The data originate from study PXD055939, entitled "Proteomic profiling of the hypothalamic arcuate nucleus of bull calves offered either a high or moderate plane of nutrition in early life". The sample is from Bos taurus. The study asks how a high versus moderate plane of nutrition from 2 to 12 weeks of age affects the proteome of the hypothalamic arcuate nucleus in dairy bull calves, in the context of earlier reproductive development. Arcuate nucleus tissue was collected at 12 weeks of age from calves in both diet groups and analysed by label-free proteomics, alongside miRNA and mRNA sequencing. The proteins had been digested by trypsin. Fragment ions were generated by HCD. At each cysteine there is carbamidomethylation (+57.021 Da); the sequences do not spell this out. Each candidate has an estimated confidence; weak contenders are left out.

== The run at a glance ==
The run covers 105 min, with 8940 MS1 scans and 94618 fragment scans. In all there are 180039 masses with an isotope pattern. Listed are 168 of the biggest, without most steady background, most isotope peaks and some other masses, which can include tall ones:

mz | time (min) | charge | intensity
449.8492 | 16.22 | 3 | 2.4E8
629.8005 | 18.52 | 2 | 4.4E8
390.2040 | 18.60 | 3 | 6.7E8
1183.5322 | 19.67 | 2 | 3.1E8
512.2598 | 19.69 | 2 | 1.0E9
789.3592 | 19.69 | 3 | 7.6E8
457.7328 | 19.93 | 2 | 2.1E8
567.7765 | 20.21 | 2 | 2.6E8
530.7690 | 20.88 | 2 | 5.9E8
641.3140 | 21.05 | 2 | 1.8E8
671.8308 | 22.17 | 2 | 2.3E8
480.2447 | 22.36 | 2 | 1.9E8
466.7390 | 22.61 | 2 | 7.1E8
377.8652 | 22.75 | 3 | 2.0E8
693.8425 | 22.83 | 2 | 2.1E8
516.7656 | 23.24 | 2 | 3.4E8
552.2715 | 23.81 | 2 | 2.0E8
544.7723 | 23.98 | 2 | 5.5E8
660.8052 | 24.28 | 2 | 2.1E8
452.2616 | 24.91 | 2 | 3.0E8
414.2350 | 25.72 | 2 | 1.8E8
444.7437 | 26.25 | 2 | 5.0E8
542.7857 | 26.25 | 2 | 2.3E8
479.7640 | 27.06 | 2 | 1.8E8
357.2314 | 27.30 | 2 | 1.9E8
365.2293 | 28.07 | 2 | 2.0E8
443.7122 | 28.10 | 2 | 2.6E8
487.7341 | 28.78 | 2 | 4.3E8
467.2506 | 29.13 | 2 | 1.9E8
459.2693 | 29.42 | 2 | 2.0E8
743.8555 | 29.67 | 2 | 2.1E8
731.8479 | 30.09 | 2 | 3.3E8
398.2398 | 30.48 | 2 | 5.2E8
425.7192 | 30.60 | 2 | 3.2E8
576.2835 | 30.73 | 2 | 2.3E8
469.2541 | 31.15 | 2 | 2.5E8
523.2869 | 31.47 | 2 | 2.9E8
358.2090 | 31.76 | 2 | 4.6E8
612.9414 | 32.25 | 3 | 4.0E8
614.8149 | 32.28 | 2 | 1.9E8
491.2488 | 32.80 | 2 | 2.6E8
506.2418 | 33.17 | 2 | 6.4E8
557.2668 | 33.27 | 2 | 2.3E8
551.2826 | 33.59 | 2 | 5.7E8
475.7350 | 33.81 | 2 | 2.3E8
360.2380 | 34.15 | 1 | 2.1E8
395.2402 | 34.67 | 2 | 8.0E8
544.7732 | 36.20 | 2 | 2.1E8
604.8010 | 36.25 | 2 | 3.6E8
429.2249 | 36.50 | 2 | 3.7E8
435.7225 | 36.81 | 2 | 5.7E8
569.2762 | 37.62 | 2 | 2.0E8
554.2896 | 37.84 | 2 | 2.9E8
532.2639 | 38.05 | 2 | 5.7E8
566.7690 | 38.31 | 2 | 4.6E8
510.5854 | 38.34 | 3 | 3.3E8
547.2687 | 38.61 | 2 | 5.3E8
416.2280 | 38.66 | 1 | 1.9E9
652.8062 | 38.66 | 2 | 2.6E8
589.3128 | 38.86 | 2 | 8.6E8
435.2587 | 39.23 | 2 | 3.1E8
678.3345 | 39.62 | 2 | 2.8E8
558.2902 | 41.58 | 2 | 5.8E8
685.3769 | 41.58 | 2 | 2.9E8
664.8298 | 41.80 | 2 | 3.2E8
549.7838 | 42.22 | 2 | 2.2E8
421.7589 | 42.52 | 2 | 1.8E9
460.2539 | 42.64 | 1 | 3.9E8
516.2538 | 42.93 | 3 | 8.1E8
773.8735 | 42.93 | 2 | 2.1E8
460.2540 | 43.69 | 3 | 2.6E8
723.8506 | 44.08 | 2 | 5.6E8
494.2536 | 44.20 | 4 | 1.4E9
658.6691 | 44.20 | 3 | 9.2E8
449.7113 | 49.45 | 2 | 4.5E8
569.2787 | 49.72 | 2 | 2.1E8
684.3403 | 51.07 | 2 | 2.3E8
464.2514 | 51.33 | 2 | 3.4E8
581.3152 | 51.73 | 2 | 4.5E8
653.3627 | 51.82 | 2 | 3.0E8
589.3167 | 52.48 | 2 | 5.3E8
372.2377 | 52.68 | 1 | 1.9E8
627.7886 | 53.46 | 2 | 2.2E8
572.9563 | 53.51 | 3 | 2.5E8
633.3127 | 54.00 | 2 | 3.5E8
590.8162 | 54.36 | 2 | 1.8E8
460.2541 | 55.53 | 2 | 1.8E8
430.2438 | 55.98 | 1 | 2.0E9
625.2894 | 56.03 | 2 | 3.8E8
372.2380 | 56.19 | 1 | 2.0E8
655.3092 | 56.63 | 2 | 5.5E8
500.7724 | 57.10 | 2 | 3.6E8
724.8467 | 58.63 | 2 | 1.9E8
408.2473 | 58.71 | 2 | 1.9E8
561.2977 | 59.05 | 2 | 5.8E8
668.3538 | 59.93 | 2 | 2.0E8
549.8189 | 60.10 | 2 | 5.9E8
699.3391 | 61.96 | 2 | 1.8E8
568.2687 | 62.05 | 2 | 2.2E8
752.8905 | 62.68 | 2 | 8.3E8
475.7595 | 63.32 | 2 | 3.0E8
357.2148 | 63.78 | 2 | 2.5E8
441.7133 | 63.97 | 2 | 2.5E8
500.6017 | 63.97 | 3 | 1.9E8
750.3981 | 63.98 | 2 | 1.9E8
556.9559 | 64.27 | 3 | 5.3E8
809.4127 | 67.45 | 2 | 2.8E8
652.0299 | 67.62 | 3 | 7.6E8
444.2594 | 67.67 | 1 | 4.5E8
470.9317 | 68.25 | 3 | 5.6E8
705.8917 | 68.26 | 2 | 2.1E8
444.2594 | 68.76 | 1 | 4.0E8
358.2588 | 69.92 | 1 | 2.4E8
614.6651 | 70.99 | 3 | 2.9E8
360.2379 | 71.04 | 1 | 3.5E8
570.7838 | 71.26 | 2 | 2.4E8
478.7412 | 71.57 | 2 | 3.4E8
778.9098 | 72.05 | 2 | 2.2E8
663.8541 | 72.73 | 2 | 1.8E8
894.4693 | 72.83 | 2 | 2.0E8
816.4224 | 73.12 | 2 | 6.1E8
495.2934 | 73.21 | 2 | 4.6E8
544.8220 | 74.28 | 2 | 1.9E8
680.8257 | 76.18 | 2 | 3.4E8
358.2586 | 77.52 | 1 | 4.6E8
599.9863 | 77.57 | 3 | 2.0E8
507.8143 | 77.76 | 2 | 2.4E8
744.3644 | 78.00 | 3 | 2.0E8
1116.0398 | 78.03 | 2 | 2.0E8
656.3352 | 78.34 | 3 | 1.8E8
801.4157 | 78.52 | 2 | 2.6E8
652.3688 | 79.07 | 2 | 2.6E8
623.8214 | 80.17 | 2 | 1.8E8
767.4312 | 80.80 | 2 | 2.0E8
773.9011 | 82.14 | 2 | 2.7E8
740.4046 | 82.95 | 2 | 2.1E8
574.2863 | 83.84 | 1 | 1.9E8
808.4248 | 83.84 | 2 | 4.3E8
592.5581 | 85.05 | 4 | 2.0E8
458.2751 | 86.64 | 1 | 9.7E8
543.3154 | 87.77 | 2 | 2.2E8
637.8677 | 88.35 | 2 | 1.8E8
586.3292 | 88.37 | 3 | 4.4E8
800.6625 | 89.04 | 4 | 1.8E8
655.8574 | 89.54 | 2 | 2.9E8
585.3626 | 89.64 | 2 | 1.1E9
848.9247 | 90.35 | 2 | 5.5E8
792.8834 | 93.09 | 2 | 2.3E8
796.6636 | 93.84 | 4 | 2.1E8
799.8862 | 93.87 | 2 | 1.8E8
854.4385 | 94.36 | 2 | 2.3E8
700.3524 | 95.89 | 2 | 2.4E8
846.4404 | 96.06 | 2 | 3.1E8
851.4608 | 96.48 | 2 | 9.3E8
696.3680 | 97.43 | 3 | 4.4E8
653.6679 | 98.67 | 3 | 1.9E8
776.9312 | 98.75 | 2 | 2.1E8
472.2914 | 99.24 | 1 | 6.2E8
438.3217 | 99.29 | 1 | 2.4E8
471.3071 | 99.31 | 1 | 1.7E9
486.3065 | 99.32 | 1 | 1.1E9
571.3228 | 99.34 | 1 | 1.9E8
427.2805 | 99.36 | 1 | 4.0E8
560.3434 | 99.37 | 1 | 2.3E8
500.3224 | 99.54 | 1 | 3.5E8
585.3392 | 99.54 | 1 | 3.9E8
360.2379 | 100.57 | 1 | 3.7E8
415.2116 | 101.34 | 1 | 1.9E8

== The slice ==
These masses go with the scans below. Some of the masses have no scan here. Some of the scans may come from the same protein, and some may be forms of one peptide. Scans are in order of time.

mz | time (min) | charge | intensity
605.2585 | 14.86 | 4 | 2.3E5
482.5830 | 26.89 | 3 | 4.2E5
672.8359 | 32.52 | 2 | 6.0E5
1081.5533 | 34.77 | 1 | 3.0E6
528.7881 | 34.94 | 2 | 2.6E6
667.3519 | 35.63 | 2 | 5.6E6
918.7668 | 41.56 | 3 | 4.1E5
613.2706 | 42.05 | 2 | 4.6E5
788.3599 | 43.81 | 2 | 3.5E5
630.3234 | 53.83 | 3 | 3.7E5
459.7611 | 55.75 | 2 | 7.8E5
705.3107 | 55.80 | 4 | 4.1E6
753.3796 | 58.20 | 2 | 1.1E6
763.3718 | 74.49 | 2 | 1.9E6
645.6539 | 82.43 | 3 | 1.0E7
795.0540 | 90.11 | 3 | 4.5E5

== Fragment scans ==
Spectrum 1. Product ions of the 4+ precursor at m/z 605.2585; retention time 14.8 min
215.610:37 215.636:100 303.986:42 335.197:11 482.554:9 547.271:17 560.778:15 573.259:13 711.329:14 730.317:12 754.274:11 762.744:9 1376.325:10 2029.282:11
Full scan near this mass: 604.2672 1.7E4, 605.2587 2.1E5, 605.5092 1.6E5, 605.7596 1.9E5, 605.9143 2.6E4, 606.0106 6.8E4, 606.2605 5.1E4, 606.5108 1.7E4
Peak annotations: 547.271: y5; 560.778: y11^2; 730.317: y21^3; 754.274: b7
What it could be:
1) DNSEHNGPM(ox)DGQSGAETKPDSTK (60%)
Protein: Heat shock 70 kDa protein 4L (HSPA4L, A0A3Q1M7L5), if the peptide is right

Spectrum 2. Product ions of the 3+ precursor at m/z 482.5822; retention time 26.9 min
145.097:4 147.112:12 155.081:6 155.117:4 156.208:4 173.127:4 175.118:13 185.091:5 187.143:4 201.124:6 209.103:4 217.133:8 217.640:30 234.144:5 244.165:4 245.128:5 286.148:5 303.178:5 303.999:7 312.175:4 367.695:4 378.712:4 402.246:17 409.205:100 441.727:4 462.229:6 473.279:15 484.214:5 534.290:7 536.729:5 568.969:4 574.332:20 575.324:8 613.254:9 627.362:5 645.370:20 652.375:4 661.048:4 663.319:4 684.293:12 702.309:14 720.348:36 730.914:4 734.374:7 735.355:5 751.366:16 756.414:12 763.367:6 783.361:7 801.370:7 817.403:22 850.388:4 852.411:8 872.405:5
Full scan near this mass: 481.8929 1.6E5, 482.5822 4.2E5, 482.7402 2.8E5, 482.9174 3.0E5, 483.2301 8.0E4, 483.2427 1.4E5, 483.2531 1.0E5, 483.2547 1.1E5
Peak annotations: 175.118: y1; 286.148: y2-NH3; 303.178: y2; 402.246: y3; 473.279: y4; 484.214: b4-H2O; 574.332: y5; 613.254: b5-H2O; 627.362: y6-H2O; 645.370: y6; 684.293: b6-H2O; 702.309: b6; 783.361: b7-H2O; 801.370: b7; 872.405: b8
What it could be:
1) ETDREAVATAVQR (99%)
Protein: Exocyst complex component 3 (EXOC3, Q0V8C2)

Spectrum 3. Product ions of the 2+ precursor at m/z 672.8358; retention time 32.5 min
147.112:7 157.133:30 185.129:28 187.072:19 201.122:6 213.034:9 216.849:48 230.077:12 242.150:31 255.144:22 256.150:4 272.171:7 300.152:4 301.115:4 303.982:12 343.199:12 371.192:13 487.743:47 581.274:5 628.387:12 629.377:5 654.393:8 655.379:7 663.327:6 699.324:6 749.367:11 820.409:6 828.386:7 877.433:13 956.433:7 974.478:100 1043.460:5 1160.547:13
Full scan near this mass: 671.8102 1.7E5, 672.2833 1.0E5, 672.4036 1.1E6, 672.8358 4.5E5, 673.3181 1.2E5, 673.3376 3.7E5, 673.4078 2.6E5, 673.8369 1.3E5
Peak annotations: 147.112: y1; 157.133: a2; 185.129: b2; 187.072: internal GE; 242.150: b3; 343.199: a4; 371.192: b4; 487.743: y10^2; 749.367: y7; 820.409: y8; 877.433: y9; 974.478: y10; 1160.547: y12
What it could be:
1) ALGEPGASASEVEK (99%)
Protein: Opioid growth factor receptor (OGFR, Q2HJD3)

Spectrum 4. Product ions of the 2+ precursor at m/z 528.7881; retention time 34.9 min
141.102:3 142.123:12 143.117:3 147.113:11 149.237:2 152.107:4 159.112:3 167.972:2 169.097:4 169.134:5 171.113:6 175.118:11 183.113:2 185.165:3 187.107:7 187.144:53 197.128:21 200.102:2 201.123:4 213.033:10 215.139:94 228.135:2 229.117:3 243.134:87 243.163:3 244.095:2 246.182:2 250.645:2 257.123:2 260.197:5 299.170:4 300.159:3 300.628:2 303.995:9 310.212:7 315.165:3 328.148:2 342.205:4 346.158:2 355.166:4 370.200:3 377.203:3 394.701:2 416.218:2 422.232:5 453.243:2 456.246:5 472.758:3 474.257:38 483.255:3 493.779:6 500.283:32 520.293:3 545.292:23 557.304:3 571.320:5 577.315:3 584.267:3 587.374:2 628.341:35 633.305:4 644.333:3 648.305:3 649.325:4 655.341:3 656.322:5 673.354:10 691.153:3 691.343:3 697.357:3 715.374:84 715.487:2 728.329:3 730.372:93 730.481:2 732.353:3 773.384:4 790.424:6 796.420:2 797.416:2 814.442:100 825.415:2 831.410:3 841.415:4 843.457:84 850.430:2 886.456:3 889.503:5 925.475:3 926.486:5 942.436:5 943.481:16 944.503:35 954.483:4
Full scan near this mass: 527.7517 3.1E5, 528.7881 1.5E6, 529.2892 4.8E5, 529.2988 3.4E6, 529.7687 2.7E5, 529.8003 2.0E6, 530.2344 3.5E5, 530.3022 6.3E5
Peak annotations: 141.102: internal AP-CO; 159.112: internal VS-CO; 169.097: internal AP; 169.134: internal PV-CO; 175.118: y1; 187.107: internal VS; 197.128: internal PV; 201.123: internal EV-CO; 215.139: a2; 229.117: internal EV; 243.134: b2; 315.165: internal VSGA; 342.205: b3; 483.255: y4-NH3; 500.283: y4; 571.320: y5; 628.341: y6; 697.357: y7-H2O; 715.374: y7; 797.416: y8-NH3; 814.442: y8; 925.475: y9-H2O; 943.481: y9
What it could be:
1) IEVSGAPVER (99%)
Protein: Guanine nucleotide-binding protein G(s) subunit alpha (GNAS, A0AAF6DLW9)
Further peaks fit a co-eluting peptide: ITIGQAPTEK, 2+, precursor 529.30. Ions: 147.113: y1; 377.203: y3; 474.257: y4; 545.292: y5; 673.354: y6; 730.372: y7; 843.457: y8; 944.503: y9

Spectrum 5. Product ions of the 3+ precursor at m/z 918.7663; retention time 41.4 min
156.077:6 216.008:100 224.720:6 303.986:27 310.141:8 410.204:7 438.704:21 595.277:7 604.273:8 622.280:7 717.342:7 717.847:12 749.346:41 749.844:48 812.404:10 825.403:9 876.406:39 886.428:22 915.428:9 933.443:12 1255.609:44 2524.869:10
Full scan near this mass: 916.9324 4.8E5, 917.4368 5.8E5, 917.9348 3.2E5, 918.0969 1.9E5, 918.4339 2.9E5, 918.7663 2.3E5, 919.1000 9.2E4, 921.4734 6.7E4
Peak annotations: 156.077: y1; 310.141: internal PPD; 410.204: internal SPPQ; 438.704: y8^2; 622.280: internal PPDPSQ; 749.346: y14^2; 749.844: y14^2+i; 876.406: y8; 915.428: b10-H2O; 933.443: b10; 1255.609: b13
What it could be:
1) HATPGPSPTSPPQPPDPSQPPP(ox)GPMQH picked at isotope +2 (40%)
2) HATPGPSPTSPPQPPDPSQPPPGPM(ox)QH picked at isotope +2 (10%)
Same sequence; the site is what is uncertain.
Protein: E3 ubiquitin-protein ligase PPP1R11 (A0AAA9TT39), if the peptide is right

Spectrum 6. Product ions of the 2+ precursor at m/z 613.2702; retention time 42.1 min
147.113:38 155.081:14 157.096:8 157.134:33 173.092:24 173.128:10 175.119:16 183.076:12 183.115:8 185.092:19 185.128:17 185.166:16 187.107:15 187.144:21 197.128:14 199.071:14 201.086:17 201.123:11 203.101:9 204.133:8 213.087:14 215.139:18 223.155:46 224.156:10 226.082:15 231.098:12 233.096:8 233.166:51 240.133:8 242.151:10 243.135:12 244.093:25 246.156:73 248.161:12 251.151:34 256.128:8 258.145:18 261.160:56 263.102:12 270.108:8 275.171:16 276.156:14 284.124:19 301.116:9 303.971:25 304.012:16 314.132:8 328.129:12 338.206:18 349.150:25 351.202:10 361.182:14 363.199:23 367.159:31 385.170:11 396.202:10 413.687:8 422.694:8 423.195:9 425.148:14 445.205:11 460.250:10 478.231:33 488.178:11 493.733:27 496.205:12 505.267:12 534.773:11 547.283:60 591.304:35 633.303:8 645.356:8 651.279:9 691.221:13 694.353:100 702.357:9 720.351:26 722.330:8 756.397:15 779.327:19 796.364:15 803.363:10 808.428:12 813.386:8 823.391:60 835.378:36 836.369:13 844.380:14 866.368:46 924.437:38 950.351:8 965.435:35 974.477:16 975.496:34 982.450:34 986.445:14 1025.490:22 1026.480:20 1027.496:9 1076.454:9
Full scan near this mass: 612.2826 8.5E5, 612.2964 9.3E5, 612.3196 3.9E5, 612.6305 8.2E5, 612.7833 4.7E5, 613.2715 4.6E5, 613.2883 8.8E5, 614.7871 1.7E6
Peak annotations: 175.119: y1; 226.082: b2-H2O; 244.093: b2; 363.199: y3; 478.231: y4; 488.178: b4-H2O; 591.304: y5; 720.351: y6; 835.378: y7; 965.435: y8-NH3; 982.450: y8
What it could be:
1) ENFDELDTSR (90%)
Protein: Tubulin gamma-1 chain (TUBG1, Q0VCD2)
Further peaks fit a co-eluting peptide: EATTEFSVDAR, 2+, precursor 613.29. Ions: 201.086: b2; 246.156: y2; 361.182: y3; 460.250: y4; 547.283: y5; 694.353: y6; 823.391: y7; 924.437: y8; 1025.490: y9

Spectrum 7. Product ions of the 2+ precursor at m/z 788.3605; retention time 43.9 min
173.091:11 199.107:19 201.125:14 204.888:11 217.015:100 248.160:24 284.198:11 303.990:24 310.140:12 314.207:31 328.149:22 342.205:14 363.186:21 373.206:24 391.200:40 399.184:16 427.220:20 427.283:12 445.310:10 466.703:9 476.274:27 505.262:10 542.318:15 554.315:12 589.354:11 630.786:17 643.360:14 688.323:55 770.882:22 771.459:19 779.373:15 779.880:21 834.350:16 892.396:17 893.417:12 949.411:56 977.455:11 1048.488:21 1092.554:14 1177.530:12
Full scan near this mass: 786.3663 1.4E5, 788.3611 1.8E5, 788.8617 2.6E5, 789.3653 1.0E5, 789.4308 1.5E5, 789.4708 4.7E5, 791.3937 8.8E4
Peak annotations: 173.091: a2; 310.140: internal EPT-H2O; 328.149: internal EPT; 399.184: b4; 427.220: internal PTEV; 630.786: y12-H2O^2; 688.323: y13^2; 892.396: y8; 949.411: y9; 1048.488: y10; 1177.530: b11
What it could be:
1) AEPTEVGPCVHPGEP (90%)
Protein: Opioid growth factor receptor (OGFR, Q2HJD3)

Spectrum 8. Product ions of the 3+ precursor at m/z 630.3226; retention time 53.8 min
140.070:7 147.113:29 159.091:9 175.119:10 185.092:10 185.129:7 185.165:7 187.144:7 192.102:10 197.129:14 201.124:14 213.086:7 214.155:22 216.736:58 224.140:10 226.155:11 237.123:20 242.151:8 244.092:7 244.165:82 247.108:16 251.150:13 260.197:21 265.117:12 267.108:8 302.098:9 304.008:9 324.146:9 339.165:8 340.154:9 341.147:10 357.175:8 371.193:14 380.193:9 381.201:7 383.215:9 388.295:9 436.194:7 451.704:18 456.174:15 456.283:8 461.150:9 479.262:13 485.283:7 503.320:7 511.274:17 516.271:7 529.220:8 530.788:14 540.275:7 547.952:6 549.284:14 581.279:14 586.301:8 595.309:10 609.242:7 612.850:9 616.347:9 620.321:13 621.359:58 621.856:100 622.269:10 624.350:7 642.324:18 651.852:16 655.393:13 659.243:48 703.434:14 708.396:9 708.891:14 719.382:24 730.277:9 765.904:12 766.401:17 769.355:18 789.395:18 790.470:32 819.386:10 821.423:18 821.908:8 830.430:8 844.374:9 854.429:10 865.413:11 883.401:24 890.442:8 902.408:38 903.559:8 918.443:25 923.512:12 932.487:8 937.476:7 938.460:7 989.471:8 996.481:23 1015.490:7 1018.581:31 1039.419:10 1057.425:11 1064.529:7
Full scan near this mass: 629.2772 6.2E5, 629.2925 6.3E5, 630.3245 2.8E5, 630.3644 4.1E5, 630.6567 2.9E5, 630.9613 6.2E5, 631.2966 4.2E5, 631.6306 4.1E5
Peak annotations: 175.119: y1; 213.086: b2-H2O; 341.147: b3-H2O; 383.215: y3; 456.174: b4-H2O; 511.274: y4; 530.788: y9^2; 586.301: y10-H2O^2; 595.309: y10^2; 651.852: y11^2; 708.396: y12^2; 708.891: y12^2+i; 765.904: y13^2; 766.401: y13^2+i; 789.395: b14^2; 821.423: y14-NH3^2; 923.512: y8
What it could be:
1) ETQDLIEHGELLQAHR (90%)
Protein: Exocyst complex component 3 (EXOC3, Q0V8C2)
Further peaks fit a co-eluting peptide: LHEVYFEAPTCQGDPK, 3+, precursor 630.96. Ions: 147.113: y1; 244.165: y2; 251.150: b2; 380.193: b3; 479.262: b4; 642.324: b5; 902.408: y8; 918.443: b7; 989.471: b8

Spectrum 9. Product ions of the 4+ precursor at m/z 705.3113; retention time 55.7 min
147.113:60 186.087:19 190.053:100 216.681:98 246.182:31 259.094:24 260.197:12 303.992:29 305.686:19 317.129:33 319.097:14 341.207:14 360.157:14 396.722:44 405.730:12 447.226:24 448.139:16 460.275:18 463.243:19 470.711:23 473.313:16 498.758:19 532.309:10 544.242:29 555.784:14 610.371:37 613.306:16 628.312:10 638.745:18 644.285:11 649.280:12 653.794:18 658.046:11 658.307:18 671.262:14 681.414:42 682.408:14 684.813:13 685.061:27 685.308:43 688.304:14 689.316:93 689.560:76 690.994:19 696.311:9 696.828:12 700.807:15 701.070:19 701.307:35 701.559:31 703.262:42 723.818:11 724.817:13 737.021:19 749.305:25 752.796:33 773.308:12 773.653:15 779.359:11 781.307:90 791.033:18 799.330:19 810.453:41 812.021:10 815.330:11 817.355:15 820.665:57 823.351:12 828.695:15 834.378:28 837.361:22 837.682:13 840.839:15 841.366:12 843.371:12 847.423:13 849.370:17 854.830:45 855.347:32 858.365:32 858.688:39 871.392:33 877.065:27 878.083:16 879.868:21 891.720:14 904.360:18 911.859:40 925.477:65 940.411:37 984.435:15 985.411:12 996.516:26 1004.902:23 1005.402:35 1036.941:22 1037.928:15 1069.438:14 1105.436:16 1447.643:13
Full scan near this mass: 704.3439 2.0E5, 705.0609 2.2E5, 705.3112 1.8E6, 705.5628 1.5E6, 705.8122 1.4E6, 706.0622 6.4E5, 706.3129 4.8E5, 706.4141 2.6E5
Peak annotations: 147.113: y1; 186.087: internal NA; 190.053: b1; 246.182: y2; 259.094: internal EE; 305.686: y5^2; 319.097: b2; 341.207: y6^2; 396.722: y7-H2O^2; 405.730: y7^2; 448.139: b3; 463.243: y8^2; 473.313: y4; 498.758: y9^2; 555.784: y10^2; 610.371: y5; 638.745: b9^2; 681.414: y6; 689.316: precursor-CH4SO^4; 689.560: precursor-CH4SO^4+i; 690.994: y18^3; 700.807: precursor-H2O^4; 703.262: b10^2; 752.796: b11^2; 781.307: b12^2; 791.033: y20^3; 810.453: y7; 820.665: b20^3; 854.830: b13^2; 858.365: b21^3; 877.065: y22^3; 904.360: b6; 911.859: b14^2; 925.477: y8; 996.516: y9; 1004.902: b16^2; 1005.402: b16^2+i
What it could be:
1) (ac)-M(ox)EEYHRPCDEVGFNADEAHNIVK (99%)
Protein: Dynein light chain Tctex-type 3 (DYNLT3, A0AAA9THA9)

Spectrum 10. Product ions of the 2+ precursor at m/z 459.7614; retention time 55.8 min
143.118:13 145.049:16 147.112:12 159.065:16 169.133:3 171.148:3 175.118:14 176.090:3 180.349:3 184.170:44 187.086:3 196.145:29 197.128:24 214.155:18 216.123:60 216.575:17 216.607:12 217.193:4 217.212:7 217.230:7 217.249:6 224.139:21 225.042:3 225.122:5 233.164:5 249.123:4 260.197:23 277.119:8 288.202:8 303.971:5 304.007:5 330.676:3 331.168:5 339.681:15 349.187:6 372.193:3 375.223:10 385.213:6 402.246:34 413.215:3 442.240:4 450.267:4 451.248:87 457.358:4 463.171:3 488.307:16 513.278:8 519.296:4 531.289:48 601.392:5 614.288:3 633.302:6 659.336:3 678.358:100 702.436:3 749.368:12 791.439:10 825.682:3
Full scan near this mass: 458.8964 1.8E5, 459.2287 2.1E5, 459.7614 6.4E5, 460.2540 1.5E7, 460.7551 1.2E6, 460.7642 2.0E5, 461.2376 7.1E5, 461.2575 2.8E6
Peak annotations: 147.112: y1; 260.197: y2; 375.223: y3; 451.248: precursor-NH3^2; 488.307: y4; 601.392: y5; 702.436: y6
What it could be:
1) ESTLIDLK (99%)
Protein: ELKS/RAB6-interacting/CAST family member 2 (ERC2, A0A3Q1M235)

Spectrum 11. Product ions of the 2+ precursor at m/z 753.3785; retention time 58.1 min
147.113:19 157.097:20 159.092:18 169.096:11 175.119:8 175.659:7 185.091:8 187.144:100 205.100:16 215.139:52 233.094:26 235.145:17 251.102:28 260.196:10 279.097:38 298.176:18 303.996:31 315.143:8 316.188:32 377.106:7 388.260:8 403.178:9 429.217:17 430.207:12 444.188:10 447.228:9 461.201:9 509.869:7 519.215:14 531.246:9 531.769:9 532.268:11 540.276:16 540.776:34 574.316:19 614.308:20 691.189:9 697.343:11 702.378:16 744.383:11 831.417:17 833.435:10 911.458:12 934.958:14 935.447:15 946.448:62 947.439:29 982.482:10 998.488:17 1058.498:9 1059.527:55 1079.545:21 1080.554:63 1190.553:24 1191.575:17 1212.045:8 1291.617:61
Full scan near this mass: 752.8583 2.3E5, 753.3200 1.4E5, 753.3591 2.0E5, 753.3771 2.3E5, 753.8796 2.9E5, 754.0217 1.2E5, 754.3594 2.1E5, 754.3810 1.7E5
Peak annotations: 147.113: y1; 187.144: a2; 205.100: internal TM-CO; 215.139: b2; 233.094: internal TM; 260.196: y2; 298.176: b3-H2O; 316.188: b3; 388.260: y3; 429.217: b4-H2O; 447.228: b4; 574.316: y5; 702.378: y6; 744.383: precursor-H2O^2; 831.417: y7; 946.448: y8; 1059.527: y9; 1190.553: y10; 1291.617: y11
What it could be:
1) TITMLDEQGEQLK (99%)
Protein: Synaptosomal-associated protein (SNAP23, A0ABZ3NNG4)

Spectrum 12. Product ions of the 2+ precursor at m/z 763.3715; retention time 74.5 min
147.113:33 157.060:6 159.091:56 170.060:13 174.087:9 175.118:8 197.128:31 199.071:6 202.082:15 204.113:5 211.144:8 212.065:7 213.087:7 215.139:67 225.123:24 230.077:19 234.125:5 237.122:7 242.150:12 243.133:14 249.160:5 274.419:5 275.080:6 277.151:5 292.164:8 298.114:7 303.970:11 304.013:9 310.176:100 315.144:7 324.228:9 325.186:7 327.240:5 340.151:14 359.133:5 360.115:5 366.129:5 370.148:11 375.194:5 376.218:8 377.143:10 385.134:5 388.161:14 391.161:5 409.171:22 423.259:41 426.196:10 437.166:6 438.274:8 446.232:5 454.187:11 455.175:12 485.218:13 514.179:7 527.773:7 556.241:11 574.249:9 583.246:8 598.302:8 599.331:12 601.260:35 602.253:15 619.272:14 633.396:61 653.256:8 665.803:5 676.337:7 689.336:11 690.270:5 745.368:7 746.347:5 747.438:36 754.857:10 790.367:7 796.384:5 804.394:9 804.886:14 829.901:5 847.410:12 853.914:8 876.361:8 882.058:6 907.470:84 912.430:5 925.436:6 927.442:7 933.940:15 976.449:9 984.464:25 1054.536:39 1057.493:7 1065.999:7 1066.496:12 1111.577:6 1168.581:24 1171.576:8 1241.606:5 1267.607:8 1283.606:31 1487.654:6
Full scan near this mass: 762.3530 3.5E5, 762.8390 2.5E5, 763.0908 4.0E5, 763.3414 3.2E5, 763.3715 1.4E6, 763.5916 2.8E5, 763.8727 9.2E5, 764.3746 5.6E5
Peak annotations: 147.113: y1; 202.082: internal DN-CO; 211.144: internal PI; 215.139: a2; 225.123: b2-H2O; 230.077: internal DN; 243.133: b2; 275.080: internal CN; 292.164: y2-H2O; 310.176: y2; 324.228: internal PII; 325.186: internal NPI; 340.151: b3-H2O; 377.143: internal DNF; 423.259: y3; 438.274: internal NPII; 455.175: b4-NH3; 485.218: internal CNPI; 527.773: y8^2; 601.260: b5-H2O; 619.272: b5; 633.396: y5; 747.438: y6; 754.857: precursor-NH3^2; 907.470: y7; 1054.536: y8; 1168.581: y9; 1283.606: y10
What it could be:
1) ELDNFCNPIIYK (99%)
Protein: Heat shock 70 kDa protein 4L (HSPA4L, A0A3Q1M7L5)

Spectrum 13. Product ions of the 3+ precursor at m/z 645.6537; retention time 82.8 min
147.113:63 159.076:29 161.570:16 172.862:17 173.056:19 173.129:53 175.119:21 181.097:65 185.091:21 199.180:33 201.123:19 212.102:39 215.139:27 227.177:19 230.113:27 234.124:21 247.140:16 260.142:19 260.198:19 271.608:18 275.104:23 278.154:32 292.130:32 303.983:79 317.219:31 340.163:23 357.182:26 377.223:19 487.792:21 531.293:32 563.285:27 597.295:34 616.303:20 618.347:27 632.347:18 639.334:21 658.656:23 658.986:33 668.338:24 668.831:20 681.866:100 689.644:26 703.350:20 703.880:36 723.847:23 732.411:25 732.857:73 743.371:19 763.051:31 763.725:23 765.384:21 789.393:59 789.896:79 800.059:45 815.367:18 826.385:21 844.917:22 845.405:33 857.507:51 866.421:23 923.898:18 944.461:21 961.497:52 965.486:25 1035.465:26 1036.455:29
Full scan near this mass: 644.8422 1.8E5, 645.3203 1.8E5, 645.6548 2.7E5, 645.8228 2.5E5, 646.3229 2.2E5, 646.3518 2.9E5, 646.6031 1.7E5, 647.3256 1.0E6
Peak annotations: none made
What it could be: no reliable match

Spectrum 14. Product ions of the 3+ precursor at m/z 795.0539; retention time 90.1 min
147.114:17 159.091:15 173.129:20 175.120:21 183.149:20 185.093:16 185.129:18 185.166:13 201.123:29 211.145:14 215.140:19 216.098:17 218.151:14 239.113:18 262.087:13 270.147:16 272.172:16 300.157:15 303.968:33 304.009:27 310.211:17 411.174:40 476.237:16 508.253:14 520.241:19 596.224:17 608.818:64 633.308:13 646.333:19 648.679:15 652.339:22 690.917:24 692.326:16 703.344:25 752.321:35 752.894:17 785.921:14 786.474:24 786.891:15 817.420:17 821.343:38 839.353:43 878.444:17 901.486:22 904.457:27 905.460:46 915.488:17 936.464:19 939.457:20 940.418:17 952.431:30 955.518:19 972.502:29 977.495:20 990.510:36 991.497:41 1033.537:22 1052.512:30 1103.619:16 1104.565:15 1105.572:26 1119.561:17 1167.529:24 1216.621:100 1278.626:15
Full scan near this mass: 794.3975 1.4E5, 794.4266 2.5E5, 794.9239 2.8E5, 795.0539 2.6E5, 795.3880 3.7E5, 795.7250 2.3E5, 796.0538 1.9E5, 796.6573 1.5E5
Peak annotations: 147.114: y1; 201.123: y2-NH3; 218.151: y2; 239.113: a2; 300.157: internal LDA; 411.174: b8-H2O^2; 508.253: y10-NH3^2; 520.241: b10^2; 596.224: b5; 608.818: y12^2; 752.321: b7; 786.474: y8; 821.343: b8-H2O; 839.353: b8; 901.486: y9; 952.431: b9; 1119.561: y11; 1167.529: b11; 1216.621: y12
What it could be:
1) HEAEEGVSLSQPSMDGVLDAIAK (99%)
Protein: Exocyst complex component 3 (EXOC3, Q0V8C2)

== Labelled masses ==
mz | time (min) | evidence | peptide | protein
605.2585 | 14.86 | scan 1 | DNSEHNGPM(ox)DGQSGAETKPDSTK (uncertain) | HSPA4L, if the peptide is right
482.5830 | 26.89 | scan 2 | ETDREAVATAVQR | EXOC3
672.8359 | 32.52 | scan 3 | ALGEPGASASEVEK | OGFR
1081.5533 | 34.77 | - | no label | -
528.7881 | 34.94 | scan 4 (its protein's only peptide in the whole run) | IEVSGAPVER | GNAS (rests on one peptide)
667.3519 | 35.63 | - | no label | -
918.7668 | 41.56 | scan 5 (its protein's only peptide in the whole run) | HATPGPSPTSPPQPPDPSQPPP(ox)GPMQH picked at isotope +2 (only a guess) | E3 ubiquitin-protein ligase PPP1R11 (A0AAA9TT39), if the peptide is right (rests on one peptide)
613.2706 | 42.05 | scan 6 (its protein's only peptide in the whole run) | ENFDELDTSR | TUBG1 (rests on one peptide)
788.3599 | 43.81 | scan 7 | AEPTEVGPCVHPGEP | OGFR
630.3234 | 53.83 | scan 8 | ETQDLIEHGELLQAHR | EXOC3
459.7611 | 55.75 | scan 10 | ESTLIDLK | ERC2
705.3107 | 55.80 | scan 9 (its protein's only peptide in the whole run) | (ac)-M(ox)EEYHRPCDEVGFNADEAHNIVK | DYNLT3 (rests on one peptide)
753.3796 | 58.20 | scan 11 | TITMLDEQGEQLK | SNAP23
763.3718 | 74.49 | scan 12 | ELDNFCNPIIYK | HSPA4L
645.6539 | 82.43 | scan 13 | no label | -
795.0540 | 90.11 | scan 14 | HEAEEGVSLSQPSMDGVLDAIAK | EXOC3

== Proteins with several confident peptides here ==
- Scans 2, 8 and 14: 3 peptides of Exocyst complex component 3 (EXOC3, Q0V8C2). These scans cover residues 3-15, 128-143 and 514-536 of its 745 residues.
- Scans 3 and 7: 2 peptides of Opioid growth factor receptor (OGFR, Q2HJD3). These scans cover residues 387-400 and 521-535 of its 535 residues.